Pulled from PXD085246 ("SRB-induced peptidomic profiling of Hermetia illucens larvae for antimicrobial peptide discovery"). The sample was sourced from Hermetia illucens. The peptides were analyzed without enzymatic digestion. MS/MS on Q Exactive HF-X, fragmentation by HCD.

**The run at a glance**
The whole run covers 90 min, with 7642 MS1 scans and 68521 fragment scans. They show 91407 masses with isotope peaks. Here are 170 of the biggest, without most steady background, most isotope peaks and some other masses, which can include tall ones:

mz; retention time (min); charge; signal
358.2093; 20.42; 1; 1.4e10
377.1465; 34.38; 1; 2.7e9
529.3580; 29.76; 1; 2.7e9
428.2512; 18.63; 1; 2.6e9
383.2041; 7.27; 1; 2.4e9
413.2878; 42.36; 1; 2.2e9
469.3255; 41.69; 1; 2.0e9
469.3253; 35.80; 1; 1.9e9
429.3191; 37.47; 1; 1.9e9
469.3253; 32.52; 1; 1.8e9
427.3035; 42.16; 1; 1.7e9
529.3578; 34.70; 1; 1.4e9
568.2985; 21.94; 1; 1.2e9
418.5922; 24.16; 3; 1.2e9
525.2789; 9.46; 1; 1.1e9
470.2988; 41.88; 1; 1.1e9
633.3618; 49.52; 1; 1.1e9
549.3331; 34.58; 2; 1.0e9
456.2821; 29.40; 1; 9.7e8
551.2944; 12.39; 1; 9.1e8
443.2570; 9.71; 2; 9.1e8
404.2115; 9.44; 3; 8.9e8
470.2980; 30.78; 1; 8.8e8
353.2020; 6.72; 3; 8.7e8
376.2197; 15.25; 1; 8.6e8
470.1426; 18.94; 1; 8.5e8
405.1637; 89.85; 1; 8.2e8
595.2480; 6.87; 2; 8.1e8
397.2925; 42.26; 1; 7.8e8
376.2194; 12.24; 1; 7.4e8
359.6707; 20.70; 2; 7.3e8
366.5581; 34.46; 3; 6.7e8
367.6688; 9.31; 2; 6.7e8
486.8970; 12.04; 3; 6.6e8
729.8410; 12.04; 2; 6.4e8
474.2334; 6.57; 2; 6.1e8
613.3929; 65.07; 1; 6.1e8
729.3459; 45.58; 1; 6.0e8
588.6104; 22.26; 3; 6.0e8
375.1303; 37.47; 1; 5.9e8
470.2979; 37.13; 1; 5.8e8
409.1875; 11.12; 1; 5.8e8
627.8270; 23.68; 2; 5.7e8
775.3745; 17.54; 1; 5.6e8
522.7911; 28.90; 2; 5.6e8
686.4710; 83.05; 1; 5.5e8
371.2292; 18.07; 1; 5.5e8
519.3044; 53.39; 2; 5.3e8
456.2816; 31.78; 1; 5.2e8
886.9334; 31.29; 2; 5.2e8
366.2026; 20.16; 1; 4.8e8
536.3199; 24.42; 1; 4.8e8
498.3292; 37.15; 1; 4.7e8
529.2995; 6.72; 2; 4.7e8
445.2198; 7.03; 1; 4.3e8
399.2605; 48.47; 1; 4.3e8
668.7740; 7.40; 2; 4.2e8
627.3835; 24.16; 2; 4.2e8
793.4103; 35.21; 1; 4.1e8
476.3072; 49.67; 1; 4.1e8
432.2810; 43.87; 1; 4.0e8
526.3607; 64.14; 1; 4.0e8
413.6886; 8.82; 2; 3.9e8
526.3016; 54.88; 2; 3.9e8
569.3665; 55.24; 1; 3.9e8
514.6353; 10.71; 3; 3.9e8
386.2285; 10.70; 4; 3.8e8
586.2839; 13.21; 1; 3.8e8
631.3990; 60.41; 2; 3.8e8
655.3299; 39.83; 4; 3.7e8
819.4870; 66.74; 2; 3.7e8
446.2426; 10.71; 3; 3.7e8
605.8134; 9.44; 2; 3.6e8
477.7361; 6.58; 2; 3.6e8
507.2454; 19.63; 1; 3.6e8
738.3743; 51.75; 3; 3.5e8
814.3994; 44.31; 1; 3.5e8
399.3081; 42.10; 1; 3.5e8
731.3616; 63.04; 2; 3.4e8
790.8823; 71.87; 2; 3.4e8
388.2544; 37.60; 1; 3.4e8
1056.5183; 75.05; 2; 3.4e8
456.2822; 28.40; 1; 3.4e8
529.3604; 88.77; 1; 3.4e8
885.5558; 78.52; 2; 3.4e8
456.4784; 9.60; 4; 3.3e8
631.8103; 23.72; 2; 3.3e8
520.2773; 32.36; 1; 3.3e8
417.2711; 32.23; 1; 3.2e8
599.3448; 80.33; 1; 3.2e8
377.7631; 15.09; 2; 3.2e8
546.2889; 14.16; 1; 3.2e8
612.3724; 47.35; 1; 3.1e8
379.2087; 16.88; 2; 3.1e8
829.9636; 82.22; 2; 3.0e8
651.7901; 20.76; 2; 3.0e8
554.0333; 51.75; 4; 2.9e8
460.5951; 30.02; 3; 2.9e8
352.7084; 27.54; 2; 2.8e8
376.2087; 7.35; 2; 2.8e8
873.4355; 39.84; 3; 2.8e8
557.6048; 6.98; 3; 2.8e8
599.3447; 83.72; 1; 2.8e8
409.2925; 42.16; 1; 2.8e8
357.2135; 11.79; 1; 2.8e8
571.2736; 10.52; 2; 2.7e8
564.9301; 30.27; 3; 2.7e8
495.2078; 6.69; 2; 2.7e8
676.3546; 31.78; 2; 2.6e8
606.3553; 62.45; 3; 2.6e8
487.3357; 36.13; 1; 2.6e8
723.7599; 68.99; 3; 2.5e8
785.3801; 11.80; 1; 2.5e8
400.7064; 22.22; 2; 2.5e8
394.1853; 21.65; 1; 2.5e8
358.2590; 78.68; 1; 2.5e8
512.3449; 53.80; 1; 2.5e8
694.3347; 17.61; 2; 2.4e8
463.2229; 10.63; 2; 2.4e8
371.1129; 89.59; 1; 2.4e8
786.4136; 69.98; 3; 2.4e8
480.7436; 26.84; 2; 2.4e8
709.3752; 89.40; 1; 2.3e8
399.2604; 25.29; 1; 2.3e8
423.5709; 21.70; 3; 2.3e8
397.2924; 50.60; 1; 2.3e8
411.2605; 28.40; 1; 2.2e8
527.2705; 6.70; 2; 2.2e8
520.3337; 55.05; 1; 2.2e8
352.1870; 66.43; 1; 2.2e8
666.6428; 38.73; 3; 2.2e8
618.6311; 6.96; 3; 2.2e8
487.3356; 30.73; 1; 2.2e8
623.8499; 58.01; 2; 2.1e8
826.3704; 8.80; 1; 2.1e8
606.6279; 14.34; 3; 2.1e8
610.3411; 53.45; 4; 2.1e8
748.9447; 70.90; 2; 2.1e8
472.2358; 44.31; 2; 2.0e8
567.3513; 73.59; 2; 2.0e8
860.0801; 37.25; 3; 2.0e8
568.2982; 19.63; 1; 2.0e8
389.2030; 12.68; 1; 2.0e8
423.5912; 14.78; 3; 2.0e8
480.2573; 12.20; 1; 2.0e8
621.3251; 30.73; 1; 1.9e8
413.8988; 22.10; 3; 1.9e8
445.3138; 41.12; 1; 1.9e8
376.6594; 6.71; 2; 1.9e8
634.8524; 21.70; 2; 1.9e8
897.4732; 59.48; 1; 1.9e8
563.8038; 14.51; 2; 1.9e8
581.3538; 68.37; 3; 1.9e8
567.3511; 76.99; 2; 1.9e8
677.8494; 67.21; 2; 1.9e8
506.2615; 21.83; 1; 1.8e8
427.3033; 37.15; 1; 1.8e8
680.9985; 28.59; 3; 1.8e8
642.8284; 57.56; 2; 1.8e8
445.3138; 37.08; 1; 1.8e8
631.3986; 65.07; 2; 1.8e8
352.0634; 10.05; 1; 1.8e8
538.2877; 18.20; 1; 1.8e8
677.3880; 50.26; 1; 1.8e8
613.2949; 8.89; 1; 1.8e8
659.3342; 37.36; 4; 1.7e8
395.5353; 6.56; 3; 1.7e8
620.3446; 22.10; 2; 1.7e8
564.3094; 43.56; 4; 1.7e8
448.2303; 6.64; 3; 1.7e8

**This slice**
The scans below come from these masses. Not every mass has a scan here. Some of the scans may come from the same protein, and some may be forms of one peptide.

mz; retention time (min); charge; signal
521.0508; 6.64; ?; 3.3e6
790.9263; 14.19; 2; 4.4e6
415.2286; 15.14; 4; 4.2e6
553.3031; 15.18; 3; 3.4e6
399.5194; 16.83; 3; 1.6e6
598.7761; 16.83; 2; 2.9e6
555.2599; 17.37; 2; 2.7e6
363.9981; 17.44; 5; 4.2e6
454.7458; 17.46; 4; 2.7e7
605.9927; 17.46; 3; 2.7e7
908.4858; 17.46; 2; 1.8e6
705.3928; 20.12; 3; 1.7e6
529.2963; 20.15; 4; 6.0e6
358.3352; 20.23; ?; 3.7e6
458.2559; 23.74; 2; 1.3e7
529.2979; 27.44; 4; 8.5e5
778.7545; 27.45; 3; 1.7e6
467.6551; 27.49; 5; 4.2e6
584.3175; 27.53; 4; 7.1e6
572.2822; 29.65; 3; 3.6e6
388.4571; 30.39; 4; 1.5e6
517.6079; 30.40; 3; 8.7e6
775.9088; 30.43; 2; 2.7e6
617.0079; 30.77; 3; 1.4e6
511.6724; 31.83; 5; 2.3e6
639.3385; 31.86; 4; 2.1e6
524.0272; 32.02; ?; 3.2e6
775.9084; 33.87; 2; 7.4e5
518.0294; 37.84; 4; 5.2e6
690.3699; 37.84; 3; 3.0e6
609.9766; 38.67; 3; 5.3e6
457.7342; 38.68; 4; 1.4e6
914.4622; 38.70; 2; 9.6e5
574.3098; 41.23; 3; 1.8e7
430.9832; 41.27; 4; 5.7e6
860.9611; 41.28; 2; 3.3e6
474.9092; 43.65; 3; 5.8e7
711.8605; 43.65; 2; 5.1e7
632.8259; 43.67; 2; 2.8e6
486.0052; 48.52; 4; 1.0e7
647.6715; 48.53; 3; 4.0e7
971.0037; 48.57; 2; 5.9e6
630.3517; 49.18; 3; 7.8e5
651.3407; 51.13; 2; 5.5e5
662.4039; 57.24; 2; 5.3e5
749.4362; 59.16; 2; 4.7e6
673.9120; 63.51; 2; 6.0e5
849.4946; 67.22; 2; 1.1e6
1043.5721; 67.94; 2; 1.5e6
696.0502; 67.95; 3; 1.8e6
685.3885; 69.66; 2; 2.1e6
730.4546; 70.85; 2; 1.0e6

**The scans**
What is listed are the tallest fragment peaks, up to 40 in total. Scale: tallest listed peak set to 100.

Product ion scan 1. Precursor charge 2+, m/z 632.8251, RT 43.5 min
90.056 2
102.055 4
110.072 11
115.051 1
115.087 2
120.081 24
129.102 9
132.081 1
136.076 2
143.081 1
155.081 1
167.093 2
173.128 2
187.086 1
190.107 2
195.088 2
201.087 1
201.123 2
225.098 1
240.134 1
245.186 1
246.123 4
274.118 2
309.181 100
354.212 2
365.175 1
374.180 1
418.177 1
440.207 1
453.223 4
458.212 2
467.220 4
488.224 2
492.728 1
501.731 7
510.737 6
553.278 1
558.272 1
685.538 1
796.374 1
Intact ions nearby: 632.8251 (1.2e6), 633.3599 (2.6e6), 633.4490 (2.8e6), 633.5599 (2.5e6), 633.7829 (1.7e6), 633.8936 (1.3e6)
Likeliest peptide: SWGHGIASHSLI
Posterior probability: 90%
Source protein: Uncharacterized protein (HERILL_LOCUS8358, A0A7R8URQ8)
What each peak is: immonium H 110.072, y2 245.186, a2 246.123, b2 274.118, b9-H2O(2+) 458.212, b9(2+) 467.220, b10-H2O(2+) 501.731, b10(2+) 510.737, b11-H2O(2+) 558.272, b8 796.374

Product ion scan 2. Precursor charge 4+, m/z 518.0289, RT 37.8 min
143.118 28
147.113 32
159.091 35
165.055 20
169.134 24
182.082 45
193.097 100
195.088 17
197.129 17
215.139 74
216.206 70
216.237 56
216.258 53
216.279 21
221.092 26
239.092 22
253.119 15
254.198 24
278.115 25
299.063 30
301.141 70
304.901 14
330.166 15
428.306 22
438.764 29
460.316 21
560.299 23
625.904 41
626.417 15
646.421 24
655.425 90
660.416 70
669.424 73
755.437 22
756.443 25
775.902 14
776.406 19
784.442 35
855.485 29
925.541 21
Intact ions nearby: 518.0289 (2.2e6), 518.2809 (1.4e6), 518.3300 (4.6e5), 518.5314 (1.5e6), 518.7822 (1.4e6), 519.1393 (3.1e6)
Likeliest peptide: GYGLKSASWGHGIASHSLIK
Posterior probability: 90%
Source protein: Uncharacterized protein (HERILL_LOCUS8358, A0A7R8URQ8)
What each peak is: y1 147.113, immonium W 159.091, a2 193.097, b2 221.092, b3 278.115, y4 460.316, y16(3+) 560.299, y7 755.437, y15(2+) 775.902, y15(2+) M+1 776.406, y9 925.541

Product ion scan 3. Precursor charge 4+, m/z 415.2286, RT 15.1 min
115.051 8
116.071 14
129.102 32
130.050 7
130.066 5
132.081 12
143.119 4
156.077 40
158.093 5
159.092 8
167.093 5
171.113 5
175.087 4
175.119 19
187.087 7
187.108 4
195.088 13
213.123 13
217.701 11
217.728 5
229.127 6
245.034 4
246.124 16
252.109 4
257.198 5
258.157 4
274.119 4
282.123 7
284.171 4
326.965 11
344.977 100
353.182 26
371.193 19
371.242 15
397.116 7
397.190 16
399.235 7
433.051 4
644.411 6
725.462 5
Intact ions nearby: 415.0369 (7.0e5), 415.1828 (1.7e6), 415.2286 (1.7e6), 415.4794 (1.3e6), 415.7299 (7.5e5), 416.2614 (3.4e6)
Likeliest peptide: SWGHGIASHSLIKKH
Posterior probability: 90%
Source protein: Uncharacterized protein (HERILL_LOCUS8358, A0A7R8URQ8)
What each peak is: y1 156.077, immonium W 159.092, a2 246.124, b2 274.119, y2 284.171, y6 725.462

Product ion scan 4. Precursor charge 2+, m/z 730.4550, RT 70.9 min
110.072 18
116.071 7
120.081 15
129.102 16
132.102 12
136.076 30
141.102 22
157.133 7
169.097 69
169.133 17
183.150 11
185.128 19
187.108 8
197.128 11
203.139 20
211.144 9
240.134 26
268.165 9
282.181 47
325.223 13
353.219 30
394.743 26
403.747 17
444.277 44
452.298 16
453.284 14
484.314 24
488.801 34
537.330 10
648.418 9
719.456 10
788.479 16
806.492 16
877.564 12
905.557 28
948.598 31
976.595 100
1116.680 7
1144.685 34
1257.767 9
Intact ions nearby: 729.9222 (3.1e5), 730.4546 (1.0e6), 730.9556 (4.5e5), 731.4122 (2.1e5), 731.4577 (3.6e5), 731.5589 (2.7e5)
Likeliest peptide: RVPVPVASVAPALAL
Posterior probability: 99%
Source protein: Uncharacterized protein (HERILL_LOCUS8358, A0A7R8URQ8)
What each peak is: y1 132.102, int AP-CO 141.102, int AP 169.097, int VP-CO 169.133, y2-H2O 185.128, int SV 187.108, int VP 197.128, y2 203.139, int APA 240.134, int PVA 268.165, int PAL 282.181, int APAL 353.219, b8-H2O(2+) 394.743, b8(2+) 403.747, b9-H2O(2+) 444.277, b4 452.298, b9(2+) 453.284, y5 484.314, b10(2+) 488.801, b11(2+) 537.330, b6 648.418, b7 719.456, b8-H2O 788.479, b8 806.492, a9 877.564, b9 905.557, a10 948.598, b10 976.595, b12 1144.685, b13 1257.767

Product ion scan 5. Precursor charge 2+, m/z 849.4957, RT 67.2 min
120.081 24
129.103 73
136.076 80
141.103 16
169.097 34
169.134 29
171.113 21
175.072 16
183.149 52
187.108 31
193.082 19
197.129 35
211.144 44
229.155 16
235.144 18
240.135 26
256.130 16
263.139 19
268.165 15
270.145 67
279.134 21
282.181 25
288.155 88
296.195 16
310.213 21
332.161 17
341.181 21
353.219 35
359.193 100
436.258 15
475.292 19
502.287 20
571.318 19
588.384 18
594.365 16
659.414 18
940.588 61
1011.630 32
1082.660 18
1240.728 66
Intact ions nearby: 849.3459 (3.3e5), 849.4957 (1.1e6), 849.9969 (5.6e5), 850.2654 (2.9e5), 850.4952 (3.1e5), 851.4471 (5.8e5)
Likeliest peptide: SSLAVGTAAPALALGAKSI
Posterior probability: 99%
Source protein: Uncharacterized protein (HERILL_LOCUS8358, A0A7R8URQ8)
What each peak is: b2 175.072, int AAP 240.135, b3-H2O 270.145, int PAL 282.181, b3 288.155, b4-H2O 341.181, int APAL 353.219, b4 359.193, y5 475.292, y7 659.414, y10 940.588, y11 1011.630, y12 1082.660, y14 1240.728

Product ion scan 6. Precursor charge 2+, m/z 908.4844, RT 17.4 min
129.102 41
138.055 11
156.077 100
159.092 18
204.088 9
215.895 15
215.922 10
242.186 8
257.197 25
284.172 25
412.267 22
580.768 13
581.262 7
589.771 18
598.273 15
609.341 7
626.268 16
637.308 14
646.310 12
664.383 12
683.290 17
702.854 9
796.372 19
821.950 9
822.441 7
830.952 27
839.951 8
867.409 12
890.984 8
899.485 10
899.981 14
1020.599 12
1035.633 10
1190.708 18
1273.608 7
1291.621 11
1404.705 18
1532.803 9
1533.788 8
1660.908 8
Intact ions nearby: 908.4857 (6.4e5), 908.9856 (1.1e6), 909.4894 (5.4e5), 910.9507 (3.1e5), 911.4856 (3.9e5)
Likeliest peptide: SASWGHGIASHSLIKKH
Posterior probability: 99%
Source protein: Uncharacterized protein (HERILL_LOCUS8358, A0A7R8URQ8)
What each peak is: y1 156.077, immonium W 159.092, int IK 242.186, int KK 257.197, y2 284.172, y3 412.267, b12-H2O(2+) 580.768, b12(2+) 589.771, a6 598.273, b6 626.268, b13-H2O(2+) 637.308, b13(2+) 646.310, y12(2+) 664.383, b7 683.290, b14(2+) 702.854, b8 796.372, b16-H2O(2+) 821.950, b16-NH3(2+) 822.441, b16(2+) 830.952, b9 867.409, prec-H2O(2+) 899.485, prec-NH3(2+) 899.981, y9 1020.599, y11 1190.708, b13-H2O 1273.608, b13 1291.621, b14 1404.705, b15 1532.803, b16 1660.908

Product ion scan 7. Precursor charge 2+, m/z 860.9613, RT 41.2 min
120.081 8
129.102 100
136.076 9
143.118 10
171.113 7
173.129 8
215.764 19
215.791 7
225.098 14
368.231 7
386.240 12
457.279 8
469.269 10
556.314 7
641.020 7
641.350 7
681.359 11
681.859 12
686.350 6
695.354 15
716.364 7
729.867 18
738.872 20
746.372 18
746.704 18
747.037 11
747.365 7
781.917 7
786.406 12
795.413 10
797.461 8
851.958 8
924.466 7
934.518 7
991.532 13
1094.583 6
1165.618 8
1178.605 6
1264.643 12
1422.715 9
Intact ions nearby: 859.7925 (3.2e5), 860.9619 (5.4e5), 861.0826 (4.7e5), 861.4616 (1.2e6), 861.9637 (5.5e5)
Likeliest peptide: GLKSASWGHGIASHSLI
Posterior probability: 99%
Source protein: Uncharacterized protein (HERILL_LOCUS8358, A0A7R8URQ8)
What each peak is: a2 143.118, b2 171.113, int SH 225.098, b4-H2O 368.231, b4 386.240, b5 457.279, y4 469.269, y5 556.314, b14-H2O(2+) 686.350, b14(2+) 695.354, b15-H2O(2+) 729.867, b15(2+) 738.872, b16-H2O(2+) 786.406, b16(2+) 795.413, y8 797.461, prec-H2O(2+) 851.958, b9 924.466, y9 934.518, y10 991.532, b11 1094.583, b12 1165.618, y12 1264.643, y14 1422.715

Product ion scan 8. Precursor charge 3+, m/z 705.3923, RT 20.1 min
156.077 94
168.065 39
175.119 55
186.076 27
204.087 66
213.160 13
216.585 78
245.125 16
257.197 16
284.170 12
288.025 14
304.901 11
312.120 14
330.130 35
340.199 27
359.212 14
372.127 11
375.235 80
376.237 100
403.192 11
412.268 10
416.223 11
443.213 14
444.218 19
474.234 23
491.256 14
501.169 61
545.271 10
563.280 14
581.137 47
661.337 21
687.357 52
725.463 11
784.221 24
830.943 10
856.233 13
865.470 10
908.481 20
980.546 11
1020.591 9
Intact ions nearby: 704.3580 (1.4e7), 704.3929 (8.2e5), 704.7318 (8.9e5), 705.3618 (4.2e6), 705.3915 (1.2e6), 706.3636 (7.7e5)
Relative to scan 6, the neutral mass is about 298.20 Da heavier. Shared peaks include scan 6's y1, y2, y3 and y9.
Likeliest peptide: GLKSASWGHGIASHSLIKKH
Posterior probability: 90%
Source protein: Uncharacterized protein (HERILL_LOCUS8358, A0A7R8URQ8)
What each peak is: y1 156.077, y2 284.170, y3 412.268, y6 725.463, y17(2+) 908.481, y9 1020.591

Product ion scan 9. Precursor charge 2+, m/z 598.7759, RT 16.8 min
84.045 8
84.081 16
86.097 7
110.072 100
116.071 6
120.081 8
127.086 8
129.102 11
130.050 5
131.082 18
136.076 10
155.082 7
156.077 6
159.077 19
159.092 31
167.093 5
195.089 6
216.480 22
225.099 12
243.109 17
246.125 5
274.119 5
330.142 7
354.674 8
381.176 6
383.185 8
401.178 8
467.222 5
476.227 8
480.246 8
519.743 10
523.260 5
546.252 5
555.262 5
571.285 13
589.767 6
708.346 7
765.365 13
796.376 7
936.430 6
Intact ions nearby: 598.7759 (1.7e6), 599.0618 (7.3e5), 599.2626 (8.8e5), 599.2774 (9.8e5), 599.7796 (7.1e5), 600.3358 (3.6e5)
Compared with scan 6, this peptide measures about 619.42 Da lighter. Shared peaks include scan 6's b8. Shifted by that mass, divided by the ion's charge: scan 6's y9 to 401.178 (y4 here), y11 to 571.285 (y6 here), y12(2+) to 354.674 (y7(2+) here).
Likeliest peptide: SASWGHGIASHS
Posterior probability: 99%
Source protein: Uncharacterized protein (HERILL_LOCUS8358, A0A7R8URQ8)
What each peak is: immonium L/I 86.097, immonium H 110.072, a2 131.082, b2 159.077, immonium W 159.092, int GH-CO 167.093, int GH 195.089, y2-H2O 225.099, y2 243.109, int SW-CO 246.125, int SW 274.119, y3 330.142, y7(2+) 354.674, y8(2+) 383.185, y4 401.178, y9-H2O(2+) 467.222, y9(2+) 476.227, y10(2+) 519.743, b11(2+) 546.252, y11(2+) 555.262, y6 571.285, prec-H2O(2+) 589.767, y7 708.346, y8 765.365, b8 796.376, b10-H2O 936.430

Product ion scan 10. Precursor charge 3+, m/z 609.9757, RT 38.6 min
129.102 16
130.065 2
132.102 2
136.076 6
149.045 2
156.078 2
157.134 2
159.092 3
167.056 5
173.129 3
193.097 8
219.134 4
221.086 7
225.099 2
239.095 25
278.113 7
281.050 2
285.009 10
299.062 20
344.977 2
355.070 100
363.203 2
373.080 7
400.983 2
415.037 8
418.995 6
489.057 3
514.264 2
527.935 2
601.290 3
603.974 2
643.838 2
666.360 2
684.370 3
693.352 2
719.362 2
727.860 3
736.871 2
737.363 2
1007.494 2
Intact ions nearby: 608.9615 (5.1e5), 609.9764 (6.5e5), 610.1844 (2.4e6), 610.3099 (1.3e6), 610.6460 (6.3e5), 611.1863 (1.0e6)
Relative to scan 2, this peptide measures about 241.18 Da lighter. Shared peaks include that scan's b3. Shifted by that mass: that scan's y4 to 219.134 (y2 here), y7 to 514.264 (y5 here), y9 to 684.370 (y7 here).
Likeliest peptide: GYGLKSASWGHGIASHSL
Posterior probability: 99%
Source protein: Uncharacterized protein (HERILL_LOCUS8358, A0A7R8URQ8)
What each peak is: y1 132.102, immonium Y 136.076, immonium W 159.092, a2 193.097, y2 219.134, b3 278.113, y5 514.264, b12(2+) 601.290, prec-H2O(3+) 603.974, y7-H2O 666.360, y7 684.370, b14(2+) 693.352, y14(2+) 719.362, b15-H2O(2+) 727.860, b15(2+) 736.871, b10 1007.494

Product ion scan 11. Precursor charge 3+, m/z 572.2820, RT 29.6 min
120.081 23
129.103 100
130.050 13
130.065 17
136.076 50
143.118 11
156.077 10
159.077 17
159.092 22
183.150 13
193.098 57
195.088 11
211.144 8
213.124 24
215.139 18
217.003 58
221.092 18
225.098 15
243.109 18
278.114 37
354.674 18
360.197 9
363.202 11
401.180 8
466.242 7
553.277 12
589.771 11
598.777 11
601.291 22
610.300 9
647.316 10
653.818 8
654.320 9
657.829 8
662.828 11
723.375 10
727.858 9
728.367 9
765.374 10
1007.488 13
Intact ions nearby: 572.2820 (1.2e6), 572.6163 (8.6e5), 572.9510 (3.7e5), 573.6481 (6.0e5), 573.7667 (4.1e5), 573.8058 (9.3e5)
Relative to scan 10, the neutral mass is about 113.08 Da lighter. Recurring here: scan 10's b3, b10 and b12(2+). Moved by the same mass, divided by the ion's charge: that scan's y5 to 401.180 (y4 here), y14(2+) to 662.828 (y13(2+) here).
Likeliest peptide: GYGLKSASWGHGIASHS
Posterior probability: 99%
Source protein: Uncharacterized protein (HERILL_LOCUS8358, A0A7R8URQ8)
What each peak is: immonium Y 136.076, int SA 159.077, immonium W 159.092, a2 193.098, int GH 195.088, b2 221.092, y2-H2O 225.098, y2 243.109, b3 278.114, y7(2+) 354.674, y4 401.180, y6-H2O 553.277, y12-H2O(2+) 589.771, y12(2+) 598.777, b12(2+) 601.291, y13-H2O(2+) 653.818, y13-H2O(2+) M+1 654.320, b13(2+) 657.829, y13(2+) 662.828, b15-H2O(2+) 727.858, y8 765.374, b10 1007.488

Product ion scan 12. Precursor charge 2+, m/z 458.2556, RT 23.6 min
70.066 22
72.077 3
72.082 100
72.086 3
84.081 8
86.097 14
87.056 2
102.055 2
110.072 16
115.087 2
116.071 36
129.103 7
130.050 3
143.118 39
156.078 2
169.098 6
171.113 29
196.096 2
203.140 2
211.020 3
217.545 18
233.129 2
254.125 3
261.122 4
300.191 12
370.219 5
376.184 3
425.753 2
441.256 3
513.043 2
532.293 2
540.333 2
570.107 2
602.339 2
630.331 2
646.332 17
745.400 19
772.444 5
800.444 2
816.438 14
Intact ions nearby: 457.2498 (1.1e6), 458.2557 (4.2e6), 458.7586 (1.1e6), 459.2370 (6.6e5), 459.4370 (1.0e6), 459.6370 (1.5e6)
Likeliest peptide: VAVNRPYP
Posterior probability: 98%
Source protein: Uncharacterized protein (HERILL_LOCUS8358, A0A7R8URQ8)
What each peak is: immonium P 70.066, immonium V 72.082, immonium N 87.056, y1 116.071, a2 143.118, b2 171.113, y2-H2O 261.122, int VNR 370.219, y3 376.184, int AVNR 441.256, y4 532.293, y5 646.332, y6 745.400, a7 772.444, b7 800.444, y7 816.438

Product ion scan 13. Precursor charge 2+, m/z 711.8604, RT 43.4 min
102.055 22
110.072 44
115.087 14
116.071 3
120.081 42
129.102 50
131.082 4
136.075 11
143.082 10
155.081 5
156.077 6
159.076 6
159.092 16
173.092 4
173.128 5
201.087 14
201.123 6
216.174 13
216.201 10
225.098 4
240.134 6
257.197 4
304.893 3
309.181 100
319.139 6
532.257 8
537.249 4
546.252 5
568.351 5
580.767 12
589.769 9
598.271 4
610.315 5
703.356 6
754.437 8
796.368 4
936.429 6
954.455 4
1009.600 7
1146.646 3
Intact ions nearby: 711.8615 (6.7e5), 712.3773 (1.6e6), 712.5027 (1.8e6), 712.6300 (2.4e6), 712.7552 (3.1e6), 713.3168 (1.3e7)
Against scan 1, this peptide measures about 158.07 Da heavier. Shifted by that mass, divided by the ion's charge: scan 1's b8 to 954.455 (b10 here), b9(2+) to 546.252 (b11(2+) here), b10(2+) to 589.769 (b12(2+) here).
Likeliest peptide: SASWGHGIASHSLI
Posterior probability: 90%
Source protein: Uncharacterized protein (HERILL_LOCUS8358, A0A7R8URQ8)
What each peak is: immonium H 110.072, a2 131.082, b2 159.076, immonium W 159.092, b11-H2O(2+) 537.249, b11(2+) 546.252, b12-H2O(2+) 580.767, b12(2+) 589.769, prec-NH3(2+) 703.356, b8 796.368, b10-H2O 936.429, b10 954.455

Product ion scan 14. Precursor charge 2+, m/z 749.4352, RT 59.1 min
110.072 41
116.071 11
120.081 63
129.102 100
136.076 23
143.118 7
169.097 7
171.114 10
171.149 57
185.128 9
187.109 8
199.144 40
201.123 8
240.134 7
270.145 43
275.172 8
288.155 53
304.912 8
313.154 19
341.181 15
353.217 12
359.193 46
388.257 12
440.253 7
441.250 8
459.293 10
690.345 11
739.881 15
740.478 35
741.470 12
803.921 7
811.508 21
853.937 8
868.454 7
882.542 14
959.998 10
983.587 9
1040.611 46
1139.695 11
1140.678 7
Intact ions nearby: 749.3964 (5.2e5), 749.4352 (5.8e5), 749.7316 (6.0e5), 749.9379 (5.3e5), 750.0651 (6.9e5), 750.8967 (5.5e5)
Relative to scan 5, the neutral mass is about 200.12 Da lighter. Recurring here: scan 5's b3 and b4. Moved by the same mass: scan 5's y5 to 275.172 (y3 here), y7 to 459.293 (y5 here), y11 to 811.508 (y9 here), y12 to 882.542 (y10 here), y14 to 1040.611 (y12 here).
Likeliest peptide: SSLAVGTAAPALALGAK
Posterior probability: 99%
Source protein: Uncharacterized protein (HERILL_LOCUS8358, A0A7R8URQ8)
What each peak is: y1-H2O 129.102, int AV-CO 143.118, int AP 169.097, int AV 171.114, int LA 185.128, y2-NH3 201.123, int AAP 240.134, b3-H2O 270.145, y3 275.172, b3 288.155, b4-H2O 341.181, int APAL 353.217, b4 359.193, y4 388.257, b5-H2O 440.253, y5 459.293, y9 811.508, y10 882.542, y11 983.587, y12 1040.611

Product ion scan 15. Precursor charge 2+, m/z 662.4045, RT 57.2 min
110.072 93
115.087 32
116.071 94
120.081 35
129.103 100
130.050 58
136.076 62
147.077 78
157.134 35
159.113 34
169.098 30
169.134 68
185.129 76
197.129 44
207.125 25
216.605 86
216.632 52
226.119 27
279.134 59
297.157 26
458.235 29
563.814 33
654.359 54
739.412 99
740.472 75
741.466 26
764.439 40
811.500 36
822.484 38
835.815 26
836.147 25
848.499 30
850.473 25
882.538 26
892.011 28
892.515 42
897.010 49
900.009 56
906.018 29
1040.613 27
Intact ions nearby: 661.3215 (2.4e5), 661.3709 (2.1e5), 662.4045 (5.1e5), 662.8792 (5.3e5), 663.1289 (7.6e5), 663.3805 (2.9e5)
Relative to scan 14, the neutral mass is about 174.06 Da lighter. Shared peaks include that scan's y9, y10 and y12. Moved by the same mass: that scan's b4 to 185.129 (b2 here).
Likeliest peptide: LAVGTAAPALALGAK
Posterior probability: 90%
Source protein: Uncharacterized protein (HERILL_LOCUS8358, A0A7R8URQ8)
What each peak is: y1-H2O 129.103, a2 157.134, b2 185.129, y8 740.472, y9 811.500, y10 882.538, y12 1040.613

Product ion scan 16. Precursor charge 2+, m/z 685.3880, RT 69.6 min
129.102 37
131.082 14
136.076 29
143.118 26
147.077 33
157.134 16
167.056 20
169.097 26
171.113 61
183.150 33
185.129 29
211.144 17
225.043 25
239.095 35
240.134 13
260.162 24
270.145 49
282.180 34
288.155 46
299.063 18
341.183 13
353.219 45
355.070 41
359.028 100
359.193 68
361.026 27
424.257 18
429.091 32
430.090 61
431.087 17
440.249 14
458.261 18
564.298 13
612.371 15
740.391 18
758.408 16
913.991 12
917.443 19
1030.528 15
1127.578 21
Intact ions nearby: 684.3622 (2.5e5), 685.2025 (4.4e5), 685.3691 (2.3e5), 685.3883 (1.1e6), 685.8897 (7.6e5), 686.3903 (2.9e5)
Against scan 14, the neutral mass is about 128.09 Da lighter. Recurring here: scan 14's b3 and b4. Shifted by that mass: scan 14's y3 to 147.077 (y2 here), y4 to 260.162 (y3 here).
Likeliest peptide: SSLAVGTAAPALALGA
Posterior probability: 90%
Source protein: Uncharacterized protein (HERILL_LOCUS8358, A0A7R8URQ8)
What each peak is: y2 147.077, int AAP 240.134, y3 260.162, b3-H2O 270.145, int PAL 282.180, b3 288.155, b4-H2O 341.183, int APAL 353.219, b4 359.193, b5-H2O 440.249, b5 458.261, y7 612.371, b9-H2O 740.391, b9 758.408

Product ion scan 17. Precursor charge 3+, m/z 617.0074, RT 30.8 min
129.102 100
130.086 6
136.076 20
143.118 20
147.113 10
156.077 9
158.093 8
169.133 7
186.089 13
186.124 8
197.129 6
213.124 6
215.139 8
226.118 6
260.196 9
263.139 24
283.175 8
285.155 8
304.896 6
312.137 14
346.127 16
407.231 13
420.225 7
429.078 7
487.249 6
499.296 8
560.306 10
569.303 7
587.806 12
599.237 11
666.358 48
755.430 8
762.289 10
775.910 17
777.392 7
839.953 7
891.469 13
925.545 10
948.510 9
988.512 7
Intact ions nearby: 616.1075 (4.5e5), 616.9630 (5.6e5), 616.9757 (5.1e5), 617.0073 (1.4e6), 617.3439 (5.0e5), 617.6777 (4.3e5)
Relative to scan 2, the neutral mass is about 220.09 Da lighter. The peaks in common include scan 2's y1, y9, y15(2+) and y16(3+).
Likeliest peptide: GLKSASWGHGIASHSLIK
Posterior probability: 90%
Source protein: Uncharacterized protein (HERILL_LOCUS8358, A0A7R8URQ8)
What each peak is: y1-H2O 129.102, y1-NH3 130.086, a2 143.118, y1 147.113, y2 260.196, y16(3+) 560.306, y15(2+) 775.910, y16(2+) 839.953, y9 925.545

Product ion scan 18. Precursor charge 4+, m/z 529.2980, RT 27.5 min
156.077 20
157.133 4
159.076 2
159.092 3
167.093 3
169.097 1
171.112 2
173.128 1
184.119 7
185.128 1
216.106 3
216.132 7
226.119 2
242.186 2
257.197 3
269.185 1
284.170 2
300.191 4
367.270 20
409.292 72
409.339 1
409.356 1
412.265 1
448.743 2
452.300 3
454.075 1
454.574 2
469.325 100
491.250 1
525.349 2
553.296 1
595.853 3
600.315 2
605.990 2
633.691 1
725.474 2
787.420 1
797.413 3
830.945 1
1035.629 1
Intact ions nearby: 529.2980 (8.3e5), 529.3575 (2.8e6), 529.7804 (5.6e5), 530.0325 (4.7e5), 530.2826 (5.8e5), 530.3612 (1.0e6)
Same neutral mass as scan 8, in a different charge state, but 7 min later. Shared peaks include scan 8's y1, y2, y3 and y6.
Likeliest peptide: GLKSASWGHGIASHSLIKKH
Posterior probability: 90%
Source protein: Uncharacterized protein (HERILL_LOCUS8358, A0A7R8URQ8)
What each peak is: y1 156.077, immonium W 159.092, b2 171.112, y2 284.170, y3 412.265, b10(2+) 491.250, y4 525.349, y15(3+) 553.296, y11(2+) 595.853, y17(3+) 605.990, y6 725.474

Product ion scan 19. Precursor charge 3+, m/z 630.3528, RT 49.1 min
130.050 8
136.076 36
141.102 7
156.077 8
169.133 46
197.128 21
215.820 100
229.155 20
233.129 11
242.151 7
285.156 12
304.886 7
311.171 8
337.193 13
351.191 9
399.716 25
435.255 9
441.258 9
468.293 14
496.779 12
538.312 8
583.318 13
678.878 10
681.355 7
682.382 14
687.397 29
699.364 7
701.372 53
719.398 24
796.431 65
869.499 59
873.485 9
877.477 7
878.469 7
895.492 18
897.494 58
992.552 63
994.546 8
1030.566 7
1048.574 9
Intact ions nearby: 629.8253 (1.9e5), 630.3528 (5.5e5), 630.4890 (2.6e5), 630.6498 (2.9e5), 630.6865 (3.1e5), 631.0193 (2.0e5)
Likeliest peptide: AVNRPYPVPVNVDRPVP
Posterior probability: 99%
Source protein: Uncharacterized protein (HERILL_LOCUS8358, A0A7R8URQ8)
What each peak is: immonium Y 136.076, y2-H2O 197.128, b3 285.156, int PVN 311.171, b6(2+) 351.191, b7(2+) 399.716, b4 441.258, y4 468.293, y9(2+) 496.779, b5 538.312, y5 583.318, y6 682.382, b6 701.372, y7 796.431, a8 869.499, y8-NH3 878.469, y8 895.492, b8 897.494, y9 992.552, b9 994.546

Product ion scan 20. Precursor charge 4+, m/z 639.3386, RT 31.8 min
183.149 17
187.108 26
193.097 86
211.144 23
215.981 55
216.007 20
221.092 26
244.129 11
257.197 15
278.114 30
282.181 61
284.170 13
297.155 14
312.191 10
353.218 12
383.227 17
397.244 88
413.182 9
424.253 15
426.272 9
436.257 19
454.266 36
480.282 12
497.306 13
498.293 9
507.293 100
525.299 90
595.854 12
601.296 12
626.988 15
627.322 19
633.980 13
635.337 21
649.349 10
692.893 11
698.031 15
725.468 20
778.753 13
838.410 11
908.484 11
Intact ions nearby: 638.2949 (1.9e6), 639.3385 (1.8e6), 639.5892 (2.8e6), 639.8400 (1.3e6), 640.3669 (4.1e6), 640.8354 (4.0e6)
Compared with scan 18, the neutral mass is about 440.16 Da heavier. Shared peaks include scan 18's y2, y6 and y11(2+).
Likeliest peptide: GYGYGLKSASWGHGIASHSLIKKH
Posterior probability: 90%
Source protein: Uncharacterized protein (HERILL_LOCUS8358, A0A7R8URQ8)
What each peak is: a2 193.097, b2 221.092, b3 278.114, y2 284.170, y11(2+) 595.854, y13(2+) 692.893, y6 725.468, y22(3+) 778.753, y17(2+) 908.484

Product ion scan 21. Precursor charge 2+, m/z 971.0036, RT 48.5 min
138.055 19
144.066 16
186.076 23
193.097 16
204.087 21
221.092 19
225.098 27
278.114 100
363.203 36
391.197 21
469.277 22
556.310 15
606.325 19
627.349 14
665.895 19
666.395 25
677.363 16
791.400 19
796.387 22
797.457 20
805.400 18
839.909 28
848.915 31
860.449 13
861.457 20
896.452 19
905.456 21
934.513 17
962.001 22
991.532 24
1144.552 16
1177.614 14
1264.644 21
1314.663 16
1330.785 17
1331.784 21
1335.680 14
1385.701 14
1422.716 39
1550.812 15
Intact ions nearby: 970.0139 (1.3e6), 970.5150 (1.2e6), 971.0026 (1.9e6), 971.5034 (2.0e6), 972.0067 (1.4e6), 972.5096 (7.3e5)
Against scan 10, this peptide measures about 113.09 Da heavier. Shared peaks include that scan's b3. Moved by the same mass: scan 10's y5 to 627.349 (y6 here), y7 to 797.457 (y8 here).
Likeliest peptide: GYGLKSASWGHGIASHSLI
Posterior probability: 99%
Source protein: Uncharacterized protein (HERILL_LOCUS8358, A0A7R8URQ8)
What each peak is: a2 193.097, b2 221.092, int SH 225.098, b3 278.114, a4 363.203, b4 391.197, y4 469.277, y5 556.310, b6 606.325, y6 627.349, b7 677.363, b16-H2O(2+) 796.387, y8 797.457, b16(2+) 805.400, b17-H2O(2+) 839.909, b17(2+) 848.915, b18-H2O(2+) 896.452, b18(2+) 905.456, y9 934.513, prec-H2O(2+) 962.001, y10 991.532, b11 1144.552, y11 1177.614, y12 1264.644, b13 1314.663, y13 1335.680, b14 1385.701, y14 1422.716, y15 1550.812

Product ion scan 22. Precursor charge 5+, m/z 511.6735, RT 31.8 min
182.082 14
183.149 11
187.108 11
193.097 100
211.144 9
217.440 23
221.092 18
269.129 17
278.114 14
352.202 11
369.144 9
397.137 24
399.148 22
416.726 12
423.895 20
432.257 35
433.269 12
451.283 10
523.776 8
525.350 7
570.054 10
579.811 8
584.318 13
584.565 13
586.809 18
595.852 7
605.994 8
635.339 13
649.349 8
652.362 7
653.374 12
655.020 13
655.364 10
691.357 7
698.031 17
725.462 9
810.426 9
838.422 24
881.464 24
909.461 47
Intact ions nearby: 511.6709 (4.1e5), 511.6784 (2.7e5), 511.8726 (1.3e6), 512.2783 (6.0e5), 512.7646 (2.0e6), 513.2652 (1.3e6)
Same neutral mass as scan 20, in a different charge state and at about the same time. Shared peaks include scan 20's b2, b3, y6 and y11(2+).
Likeliest peptide: GYGYGLKSASWGHGIASHSLIKKH
Posterior probability: 90%
Source protein: Uncharacterized protein (HERILL_LOCUS8358, A0A7R8URQ8)
What each peak is: a2 193.097, b2 221.092, b3 278.114, y4 525.350, y11(2+) 595.852, y17(3+) 605.994, y6 725.462

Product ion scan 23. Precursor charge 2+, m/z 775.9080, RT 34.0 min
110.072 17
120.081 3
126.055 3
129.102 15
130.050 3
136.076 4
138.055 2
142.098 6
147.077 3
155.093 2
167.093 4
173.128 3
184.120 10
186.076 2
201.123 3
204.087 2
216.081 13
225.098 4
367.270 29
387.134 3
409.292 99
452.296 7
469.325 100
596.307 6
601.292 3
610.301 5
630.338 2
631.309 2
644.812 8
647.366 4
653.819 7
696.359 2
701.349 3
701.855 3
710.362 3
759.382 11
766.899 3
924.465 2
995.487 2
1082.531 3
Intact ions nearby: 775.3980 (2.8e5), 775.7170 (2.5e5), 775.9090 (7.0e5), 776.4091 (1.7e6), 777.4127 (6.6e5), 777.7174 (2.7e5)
Compared with scan 13, the neutral mass is about 128.10 Da heavier. Shifted by that mass, divided by the ion's charge: scan 13's b8 to 924.465 (b9 here), b10 to 1082.531 (b11 here), b11(2+) to 610.301 (b12(2+) here), b12(2+) to 653.819 (b13(2+) here).
Likeliest peptide: KSASWGHGIASHSLI
Posterior probability: 90%
Source protein: Uncharacterized protein (HERILL_LOCUS8358, A0A7R8URQ8)
What each peak is: immonium H 110.072, b12-H2O(2+) 601.292, b12(2+) 610.301, b13-H2O(2+) 644.812, b13(2+) 653.819, b14-H2O(2+) 701.349, b14-NH3(2+) 701.855, b14(2+) 710.362, prec-H2O(2+) 766.899, b9 924.465, b10 995.487, b11 1082.531

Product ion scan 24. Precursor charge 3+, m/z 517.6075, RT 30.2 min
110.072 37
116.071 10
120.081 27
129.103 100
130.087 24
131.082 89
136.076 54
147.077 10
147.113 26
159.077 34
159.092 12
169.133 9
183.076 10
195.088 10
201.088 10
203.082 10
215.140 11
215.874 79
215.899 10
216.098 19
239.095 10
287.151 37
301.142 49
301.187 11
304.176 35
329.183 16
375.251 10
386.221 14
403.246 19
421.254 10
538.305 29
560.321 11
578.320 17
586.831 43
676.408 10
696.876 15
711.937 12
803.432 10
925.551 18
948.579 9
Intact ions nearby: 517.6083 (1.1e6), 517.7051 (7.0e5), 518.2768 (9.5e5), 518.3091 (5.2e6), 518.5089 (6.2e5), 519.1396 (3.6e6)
Compared with scan 9, the neutral mass is about 354.26 Da heavier. Shared peaks include that scan's b2. Shifted by that mass, divided by the ion's charge: scan 9's y6 to 925.551 (y9 here), y8(2+) to 560.321 (y11(2+) here), y10(2+) to 696.876 (y13(2+) here).
Likeliest peptide: SASWGHGIASHSLIK
Posterior probability: 90%
Source protein: Uncharacterized protein (HERILL_LOCUS8358, A0A7R8URQ8)
What each peak is: immonium H 110.072, y1-H2O 129.103, y1-NH3 130.087, a2 131.082, y1 147.113, b2 159.077, immonium W 159.092, int GIAS 329.183, y11(2+) 560.321, y13(2+) 696.876, y9 925.551

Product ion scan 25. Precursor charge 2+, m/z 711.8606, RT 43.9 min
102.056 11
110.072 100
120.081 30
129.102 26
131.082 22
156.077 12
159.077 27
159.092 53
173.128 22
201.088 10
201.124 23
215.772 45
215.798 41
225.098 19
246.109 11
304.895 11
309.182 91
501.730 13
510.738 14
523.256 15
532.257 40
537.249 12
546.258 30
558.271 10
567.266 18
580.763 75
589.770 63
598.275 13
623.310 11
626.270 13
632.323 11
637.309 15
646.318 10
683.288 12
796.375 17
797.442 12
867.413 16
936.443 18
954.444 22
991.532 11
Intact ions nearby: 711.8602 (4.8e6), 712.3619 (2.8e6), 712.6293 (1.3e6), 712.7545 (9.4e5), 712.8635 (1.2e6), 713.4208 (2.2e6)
Same precursor as scan 13. The peaks in common include that scan's b2, b8, b10, b11(2+) and b12(2+).
Likeliest peptide: SASWGHGIASHSLI
Posterior probability: 99%
Source protein: Uncharacterized protein (HERILL_LOCUS8358, A0A7R8URQ8)
What each peak is: immonium H 110.072, a2 131.082, b2 159.077, immonium W 159.092, int SL-CO 173.128, int SL 201.124, int SH 225.098, b3 246.109, b11-H2O(2+) 537.249, b11(2+) 546.258, b12-H2O(2+) 580.763, b12(2+) 589.770, a6 598.275, b6 626.270, b13-H2O(2+) 637.309, b13(2+) 646.318, b7 683.288, b8 796.375, b9 867.413, b10-H2O 936.443, b10 954.444, y10 991.532

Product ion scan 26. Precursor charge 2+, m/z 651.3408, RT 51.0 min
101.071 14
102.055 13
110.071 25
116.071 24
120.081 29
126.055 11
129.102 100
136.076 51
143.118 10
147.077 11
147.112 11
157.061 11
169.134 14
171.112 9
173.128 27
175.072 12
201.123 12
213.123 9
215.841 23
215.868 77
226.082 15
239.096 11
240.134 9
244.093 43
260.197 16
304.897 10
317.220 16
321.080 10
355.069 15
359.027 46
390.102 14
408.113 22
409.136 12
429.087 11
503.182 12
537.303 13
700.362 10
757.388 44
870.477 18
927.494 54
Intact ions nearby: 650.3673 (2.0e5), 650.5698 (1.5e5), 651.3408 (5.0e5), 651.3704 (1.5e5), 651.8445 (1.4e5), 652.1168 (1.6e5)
Likeliest peptide: SSSLGLGYGYGLK
Posterior probability: 99%
Source protein: Uncharacterized protein (HERILL_LOCUS8358, A0A7R8URQ8)
What each peak is: y1-H2O 129.102, immonium Y 136.076, a2 147.077, y1 147.112, b2-H2O 157.061, b2 175.072, b3-H2O 244.093, y2 260.197, y3 317.220, y5 537.303, y6 700.362, y7 757.388, y8 870.477, y9 927.494

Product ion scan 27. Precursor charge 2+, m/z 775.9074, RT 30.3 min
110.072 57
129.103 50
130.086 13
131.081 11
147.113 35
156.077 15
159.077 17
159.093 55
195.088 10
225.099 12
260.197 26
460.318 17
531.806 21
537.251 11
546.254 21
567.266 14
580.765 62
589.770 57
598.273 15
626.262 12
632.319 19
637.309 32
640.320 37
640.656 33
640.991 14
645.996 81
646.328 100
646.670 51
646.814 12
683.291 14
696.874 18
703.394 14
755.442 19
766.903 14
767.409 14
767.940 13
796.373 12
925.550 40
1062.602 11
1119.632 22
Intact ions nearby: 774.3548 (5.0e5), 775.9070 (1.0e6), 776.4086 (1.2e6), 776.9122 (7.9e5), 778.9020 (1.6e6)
Same neutral mass as scan 24, at another charge and at about the same time. Recurring here: that scan's b2, y1, y9 and y13(2+).
Likeliest peptide: SASWGHGIASHSLIK
Posterior probability: 99%
Source protein: Uncharacterized protein (HERILL_LOCUS8358, A0A7R8URQ8)
What each peak is: immonium H 110.072, y1-H2O 129.103, y1-NH3 130.086, a2 131.081, y1 147.113, b2 159.077, immonium W 159.093, int GH 195.088, int SH 225.099, y2 260.197, y4 460.318, y10(2+) 531.806, b11-H2O(2+) 537.251, b11(2+) 546.254, b12-H2O(2+) 580.765, b12(2+) 589.770, a6 598.273, b6 626.262, b13-H2O(2+) 637.309, b7 683.291, y13(2+) 696.874, y7 755.442, prec-H2O(2+) 766.903, prec-H2O(2+) M+1 767.409, b8 796.373, y9 925.550, y10 1062.602, y11 1119.632

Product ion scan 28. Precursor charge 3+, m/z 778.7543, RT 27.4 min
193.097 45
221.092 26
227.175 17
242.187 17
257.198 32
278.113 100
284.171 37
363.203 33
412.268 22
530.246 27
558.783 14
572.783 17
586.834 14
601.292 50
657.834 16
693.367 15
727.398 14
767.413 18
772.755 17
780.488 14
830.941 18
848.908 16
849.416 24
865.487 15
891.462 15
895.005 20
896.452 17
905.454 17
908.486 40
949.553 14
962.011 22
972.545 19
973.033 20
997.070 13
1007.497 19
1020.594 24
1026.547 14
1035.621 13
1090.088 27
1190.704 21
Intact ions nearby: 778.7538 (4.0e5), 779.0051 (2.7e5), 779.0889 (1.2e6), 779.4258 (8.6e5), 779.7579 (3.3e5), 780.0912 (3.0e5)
Relative to scan 18, this peptide measures about 220.08 Da heavier. The peaks in common include scan 18's y2 and y3. Shifted by that mass, divided by the ion's charge: scan 18's b10(2+) to 601.292 (b12(2+) here).
Likeliest peptide: GYGLKSASWGHGIASHSLIKKH
Posterior probability: 99%
Source protein: Uncharacterized protein (HERILL_LOCUS8358, A0A7R8URQ8)
What each peak is: a2 193.097, b2 221.092, int LI 227.175, int LK 242.187, int KK 257.198, b3 278.113, y2 284.171, y3 412.268, b11(2+) 572.783, b12(2+) 601.292, b13(2+) 657.834, prec-H2O(3+) 772.755, b17(2+) 848.908, b17(2+) M+1 849.416, b18-H2O(2+) 896.452, b18(2+) 905.454, y17(2+) 908.486, y8 949.553, b19(2+) 962.011, y18(2+) 972.545, b10 1007.497, y9 1020.594, b21(2+) 1090.088, y11 1190.704

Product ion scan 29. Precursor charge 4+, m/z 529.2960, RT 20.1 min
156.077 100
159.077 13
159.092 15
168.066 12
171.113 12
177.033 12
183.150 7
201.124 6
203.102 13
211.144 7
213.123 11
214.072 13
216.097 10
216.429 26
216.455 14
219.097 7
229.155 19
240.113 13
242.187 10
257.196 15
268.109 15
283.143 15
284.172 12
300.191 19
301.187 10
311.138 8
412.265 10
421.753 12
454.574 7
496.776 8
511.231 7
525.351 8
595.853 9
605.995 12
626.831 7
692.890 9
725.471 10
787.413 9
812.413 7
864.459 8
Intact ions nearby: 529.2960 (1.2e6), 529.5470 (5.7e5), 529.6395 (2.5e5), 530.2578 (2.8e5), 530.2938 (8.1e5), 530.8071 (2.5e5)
Same neutral mass as scan 8, in a different charge state and at about the same time. Recurring here: scan 8's y1, y2, y3 and y6.
Likeliest peptide: GLKSASWGHGIASHSLIKKH
Posterior probability: 99%
Source protein: Uncharacterized protein (HERILL_LOCUS8358, A0A7R8URQ8)
What each peak is: y1 156.077, immonium W 159.092, b2 171.113, y2 284.172, y3 412.265, y4 525.351, y11(2+) 595.853, y17(3+) 605.995, b13(2+) 626.831, y13(2+) 692.890, y6 725.471, b8 787.413

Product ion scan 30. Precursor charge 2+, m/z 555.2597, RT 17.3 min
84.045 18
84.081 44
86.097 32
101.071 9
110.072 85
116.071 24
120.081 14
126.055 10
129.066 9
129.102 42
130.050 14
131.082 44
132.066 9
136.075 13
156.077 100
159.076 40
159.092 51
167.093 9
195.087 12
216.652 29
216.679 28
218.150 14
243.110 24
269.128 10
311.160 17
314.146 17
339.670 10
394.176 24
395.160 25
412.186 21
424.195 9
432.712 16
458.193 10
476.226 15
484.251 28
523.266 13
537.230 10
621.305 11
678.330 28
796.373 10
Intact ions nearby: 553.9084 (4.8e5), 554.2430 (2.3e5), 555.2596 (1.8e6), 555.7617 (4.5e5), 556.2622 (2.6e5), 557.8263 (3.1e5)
Against scan 9, the neutral mass is about 87.03 Da lighter. The peaks in common include that scan's b2 and b8. Shifted by that mass: scan 9's y2 to 156.077 (y1 here), y3 to 243.110 (y2 here), y4 to 314.146 (y3 here), y6 to 484.251 (y5 here), y7 to 621.305 (y6 here).
Likeliest peptide: SASWGHGIASH
Posterior probability: 99%
Source protein: Uncharacterized protein (HERILL_LOCUS8358, A0A7R8URQ8)
What each peak is: immonium L/I 86.097, immonium H 110.072, a2 131.082, y1 156.077, b2 159.076, immonium W 159.092, int GH-CO 167.093, int GH 195.087, y2 243.110, y6(2+) 311.160, y3 314.146, y7(2+) 339.670, y8(2+) 432.712, y9(2+) 476.226, y5 484.251, y6 621.305, y7 678.330, b8 796.373

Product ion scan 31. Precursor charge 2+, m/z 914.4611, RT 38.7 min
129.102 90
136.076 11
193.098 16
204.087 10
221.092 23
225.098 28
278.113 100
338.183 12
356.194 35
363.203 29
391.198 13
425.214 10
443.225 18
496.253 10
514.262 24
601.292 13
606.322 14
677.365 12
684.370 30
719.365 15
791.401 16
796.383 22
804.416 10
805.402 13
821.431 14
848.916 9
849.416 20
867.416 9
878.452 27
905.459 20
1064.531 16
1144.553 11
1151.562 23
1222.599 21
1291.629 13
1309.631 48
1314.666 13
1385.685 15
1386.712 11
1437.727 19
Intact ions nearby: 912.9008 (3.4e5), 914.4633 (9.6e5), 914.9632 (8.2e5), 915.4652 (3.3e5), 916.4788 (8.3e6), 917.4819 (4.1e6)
Same neutral mass as scan 10, at another charge and at about the same time. Shared peaks include scan 10's b3, b12(2+), y5, y7 and y14(2+).
Likeliest peptide: GYGLKSASWGHGIASHSL
Posterior probability: 99%
Source protein: Uncharacterized protein (HERILL_LOCUS8358, A0A7R8URQ8)
What each peak is: immonium Y 136.076, a2 193.098, b2 221.092, int SH 225.098, b3 278.113, y3-H2O 338.183, y3 356.194, a4 363.203, b4 391.198, y4-H2O 425.214, y4 443.225, y5-H2O 496.253, y5 514.262, b12(2+) 601.292, b6 606.322, b7 677.365, y7 684.370, y14(2+) 719.365, b16-H2O(2+) 796.383, y16(2+) 804.416, b16(2+) 805.402, y8 821.431, b17(2+) 848.916, y9 878.452, prec-H2O(2+) 905.459, y10 1064.531, b11 1144.553, y11 1151.562, y12 1222.599, y13-H2O 1291.629, y13 1309.631, b13 1314.666, b14 1385.685, y14 1437.727

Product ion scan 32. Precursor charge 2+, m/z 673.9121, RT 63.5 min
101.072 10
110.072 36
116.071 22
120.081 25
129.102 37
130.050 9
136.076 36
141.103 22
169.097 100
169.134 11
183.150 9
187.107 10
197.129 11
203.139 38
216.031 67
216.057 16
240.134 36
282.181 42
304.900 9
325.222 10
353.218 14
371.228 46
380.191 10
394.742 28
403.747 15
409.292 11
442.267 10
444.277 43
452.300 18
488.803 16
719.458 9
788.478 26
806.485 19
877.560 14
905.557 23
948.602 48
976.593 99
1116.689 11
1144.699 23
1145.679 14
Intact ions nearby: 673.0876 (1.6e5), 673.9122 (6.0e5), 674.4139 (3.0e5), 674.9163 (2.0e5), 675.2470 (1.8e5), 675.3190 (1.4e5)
Compared with scan 4, the neutral mass is about 113.09 Da lighter. Recurring here: that scan's b4, b7, b8, b8(2+), b9, b10, b10(2+) and b12. Shifted by that mass: scan 4's y5 to 371.228 (y4 here).
Likeliest peptide: RVPVPVASVAPALA
Posterior probability: 90%
Source protein: Uncharacterized protein (HERILL_LOCUS8358, A0A7R8URQ8)
What each peak is: y2 203.139, int APA 240.134, int PAL 282.181, y4-H2O 353.218, y4 371.228, b8-H2O(2+) 394.742, b8(2+) 403.747, y5 442.267, b9-H2O(2+) 444.277, b4 452.300, b10(2+) 488.803, b7 719.458, b8-H2O 788.478, b8 806.485, a9 877.560, b9 905.557, a10 948.602, b10 976.593, a12 1116.689, b12 1144.699

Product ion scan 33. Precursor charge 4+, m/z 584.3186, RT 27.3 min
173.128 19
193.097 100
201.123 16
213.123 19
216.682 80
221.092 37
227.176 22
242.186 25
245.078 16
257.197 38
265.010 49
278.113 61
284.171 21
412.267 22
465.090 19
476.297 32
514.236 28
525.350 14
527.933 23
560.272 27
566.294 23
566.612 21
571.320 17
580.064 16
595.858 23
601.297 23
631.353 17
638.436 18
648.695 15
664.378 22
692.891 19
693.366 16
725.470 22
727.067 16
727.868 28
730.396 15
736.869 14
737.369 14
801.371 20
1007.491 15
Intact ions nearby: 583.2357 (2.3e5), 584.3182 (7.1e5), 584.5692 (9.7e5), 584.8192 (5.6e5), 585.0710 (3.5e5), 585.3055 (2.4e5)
The same neutral mass as scan 28, in a different charge state and at about the same time. The peaks in common include scan 28's b2, b3, b10, b12(2+), y2 and y3.
Likeliest peptide: GYGLKSASWGHGIASHSLIKKH
Posterior probability: 99%
Source protein: Uncharacterized protein (HERILL_LOCUS8358, A0A7R8URQ8)
What each peak is: int SL-CO 173.128, a2 193.097, int SL 201.123, b2 221.092, int LI 227.176, int LK 242.186, int KK 257.197, b3 278.113, y2 284.171, y3 412.267, y4 525.350, prec-NH3(4+) 580.064, y11(2+) 595.858, b12(2+) 601.297, y5 638.436, y18(3+) 648.695, y12(2+) 664.378, y13(2+) 692.891, y6 725.470, b21(3+) 727.067, b15-H2O(2+) 727.868, b15(2+) 736.869, b15(2+) M+1 737.369, b10 1007.491

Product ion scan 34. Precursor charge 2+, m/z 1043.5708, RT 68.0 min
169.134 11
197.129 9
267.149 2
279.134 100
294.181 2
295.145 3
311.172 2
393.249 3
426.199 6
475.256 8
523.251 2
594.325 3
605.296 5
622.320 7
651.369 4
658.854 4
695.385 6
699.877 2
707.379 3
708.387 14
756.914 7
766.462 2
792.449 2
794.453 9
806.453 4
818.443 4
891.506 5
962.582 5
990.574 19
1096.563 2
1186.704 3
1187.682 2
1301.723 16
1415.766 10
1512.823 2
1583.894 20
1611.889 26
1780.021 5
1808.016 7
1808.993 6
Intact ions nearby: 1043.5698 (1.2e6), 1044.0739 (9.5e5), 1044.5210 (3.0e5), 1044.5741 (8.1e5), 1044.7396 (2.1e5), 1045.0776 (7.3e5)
Likeliest peptide: VPVENRVPVPVDNPVPVPY
Posterior probability: 99%
Source protein: Uncharacterized protein (HERILL_LOCUS8358, A0A7R8URQ8)
What each peak is: a2 169.134, b2 197.129, y2 279.134, int PVP 294.181, int NPV 311.172, int VPVP 393.249, int PVDN 426.199, y4 475.256, int PVDNP 523.251, int PVPVDN 622.320, b12(2+) 651.369, b6 695.385, b13-NH3(2+) 699.877, b13(2+) 708.387, b14(2+) 756.914, a7 766.462, b7 794.453, b15(2+) 806.453, b8 891.506, a9 962.582, b9 990.574, y10 1096.563, b11 1186.704, b12 1301.723, b13 1415.766, b14 1512.823, a15 1583.894, b15 1611.889, a17 1780.021, b17 1808.016

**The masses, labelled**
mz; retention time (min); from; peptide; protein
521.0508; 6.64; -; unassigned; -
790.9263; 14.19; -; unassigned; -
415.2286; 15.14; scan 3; SWGHGIASHSLIKKH; Uncharacterized protein (A0A7R8URQ8)
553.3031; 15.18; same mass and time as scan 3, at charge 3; SWGHGIASHSLIKKH; Uncharacterized protein (A0A7R8URQ8)
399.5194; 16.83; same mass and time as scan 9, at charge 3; SASWGHGIASHS; Uncharacterized protein (A0A7R8URQ8)
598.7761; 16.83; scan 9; SASWGHGIASHS; Uncharacterized protein (A0A7R8URQ8)
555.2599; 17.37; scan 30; SASWGHGIASH; Uncharacterized protein (A0A7R8URQ8)
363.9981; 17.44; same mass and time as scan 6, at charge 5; SASWGHGIASHSLIKKH; Uncharacterized protein (A0A7R8URQ8)
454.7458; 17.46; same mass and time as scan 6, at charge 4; SASWGHGIASHSLIKKH; Uncharacterized protein (A0A7R8URQ8)
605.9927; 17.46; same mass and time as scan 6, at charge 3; SASWGHGIASHSLIKKH; Uncharacterized protein (A0A7R8URQ8)
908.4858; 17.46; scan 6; SASWGHGIASHSLIKKH; Uncharacterized protein (A0A7R8URQ8)
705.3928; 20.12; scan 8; GLKSASWGHGIASHSLIKKH; Uncharacterized protein (A0A7R8URQ8)
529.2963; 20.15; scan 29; GLKSASWGHGIASHSLIKKH; Uncharacterized protein (A0A7R8URQ8)
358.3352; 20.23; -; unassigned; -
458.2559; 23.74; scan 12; VAVNRPYP; Uncharacterized protein (A0A7R8URQ8)
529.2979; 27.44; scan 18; GLKSASWGHGIASHSLIKKH; Uncharacterized protein (A0A7R8URQ8)
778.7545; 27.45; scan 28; GYGLKSASWGHGIASHSLIKKH; Uncharacterized protein (A0A7R8URQ8)
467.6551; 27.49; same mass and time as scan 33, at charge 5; GYGLKSASWGHGIASHSLIKKH; Uncharacterized protein (A0A7R8URQ8)
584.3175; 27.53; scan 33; GYGLKSASWGHGIASHSLIKKH; Uncharacterized protein (A0A7R8URQ8)
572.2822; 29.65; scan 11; GYGLKSASWGHGIASHS; Uncharacterized protein (A0A7R8URQ8)
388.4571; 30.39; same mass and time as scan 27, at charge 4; SASWGHGIASHSLIK; Uncharacterized protein (A0A7R8URQ8)
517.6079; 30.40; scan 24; SASWGHGIASHSLIK; Uncharacterized protein (A0A7R8URQ8)
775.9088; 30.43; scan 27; SASWGHGIASHSLIK; Uncharacterized protein (A0A7R8URQ8)
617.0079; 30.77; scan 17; GLKSASWGHGIASHSLIK; Uncharacterized protein (A0A7R8URQ8)
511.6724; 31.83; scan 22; GYGYGLKSASWGHGIASHSLIKKH; Uncharacterized protein (A0A7R8URQ8)
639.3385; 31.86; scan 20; GYGYGLKSASWGHGIASHSLIKKH; Uncharacterized protein (A0A7R8URQ8)
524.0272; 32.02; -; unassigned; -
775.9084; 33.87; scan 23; KSASWGHGIASHSLI; Uncharacterized protein (A0A7R8URQ8)
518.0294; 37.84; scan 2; GYGLKSASWGHGIASHSLIK; Uncharacterized protein (A0A7R8URQ8)
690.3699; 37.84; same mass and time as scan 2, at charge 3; GYGLKSASWGHGIASHSLIK; Uncharacterized protein (A0A7R8URQ8)
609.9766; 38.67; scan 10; GYGLKSASWGHGIASHSL; Uncharacterized protein (A0A7R8URQ8)
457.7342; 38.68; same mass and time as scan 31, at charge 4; GYGLKSASWGHGIASHSL; Uncharacterized protein (A0A7R8URQ8)
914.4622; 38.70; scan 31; GYGLKSASWGHGIASHSL; Uncharacterized protein (A0A7R8URQ8)
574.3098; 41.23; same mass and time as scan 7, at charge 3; GLKSASWGHGIASHSLI; Uncharacterized protein (A0A7R8URQ8)
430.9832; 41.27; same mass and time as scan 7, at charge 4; GLKSASWGHGIASHSLI; Uncharacterized protein (A0A7R8URQ8)
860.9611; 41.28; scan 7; GLKSASWGHGIASHSLI; Uncharacterized protein (A0A7R8URQ8)
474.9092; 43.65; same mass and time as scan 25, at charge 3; SASWGHGIASHSLI; Uncharacterized protein (A0A7R8URQ8)
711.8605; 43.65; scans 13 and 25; SASWGHGIASHSLI; Uncharacterized protein (A0A7R8URQ8)
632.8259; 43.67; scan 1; SWGHGIASHSLI; Uncharacterized protein (A0A7R8URQ8)
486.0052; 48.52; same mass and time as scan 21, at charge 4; GYGLKSASWGHGIASHSLI; Uncharacterized protein (A0A7R8URQ8)
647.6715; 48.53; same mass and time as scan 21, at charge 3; GYGLKSASWGHGIASHSLI; Uncharacterized protein (A0A7R8URQ8)
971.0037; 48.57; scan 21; GYGLKSASWGHGIASHSLI; Uncharacterized protein (A0A7R8URQ8)
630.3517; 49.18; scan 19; AVNRPYPVPVNVDRPVP; Uncharacterized protein (A0A7R8URQ8)
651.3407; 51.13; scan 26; SSSLGLGYGYGLK; Uncharacterized protein (A0A7R8URQ8)
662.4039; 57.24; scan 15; LAVGTAAPALALGAK; Uncharacterized protein (A0A7R8URQ8)
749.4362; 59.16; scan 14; SSLAVGTAAPALALGAK; Uncharacterized protein (A0A7R8URQ8)
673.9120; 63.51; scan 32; RVPVPVASVAPALA; Uncharacterized protein (A0A7R8URQ8)
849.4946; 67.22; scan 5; SSLAVGTAAPALALGAKSI; Uncharacterized protein (A0A7R8URQ8)
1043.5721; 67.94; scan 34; VPVENRVPVPVDNPVPVPY; Uncharacterized protein (A0A7R8URQ8)
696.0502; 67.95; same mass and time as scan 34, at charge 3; VPVENRVPVPVDNPVPVPY; Uncharacterized protein (A0A7R8URQ8)
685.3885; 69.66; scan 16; SSLAVGTAAPALALGA; Uncharacterized protein (A0A7R8URQ8)
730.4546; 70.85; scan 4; RVPVPVASVAPALAL; Uncharacterized protein (A0A7R8URQ8)

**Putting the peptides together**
- Scans 1, 2, 3, 4, 5, 6, 7, 8, 9, 10, 11, 12, 13, 14, 15, 16, 17, 18, 19, 20, 21, 22, 23, 24, 25, 26, 27, 28, 29, 30, 31, 32, 33 and 34: 27 peptides of Uncharacterized protein (HERILL_LOCUS8358, A0A7R8URQ8). These scans cover residues 410-461, 546-564 and 584-613 of its 613 residues.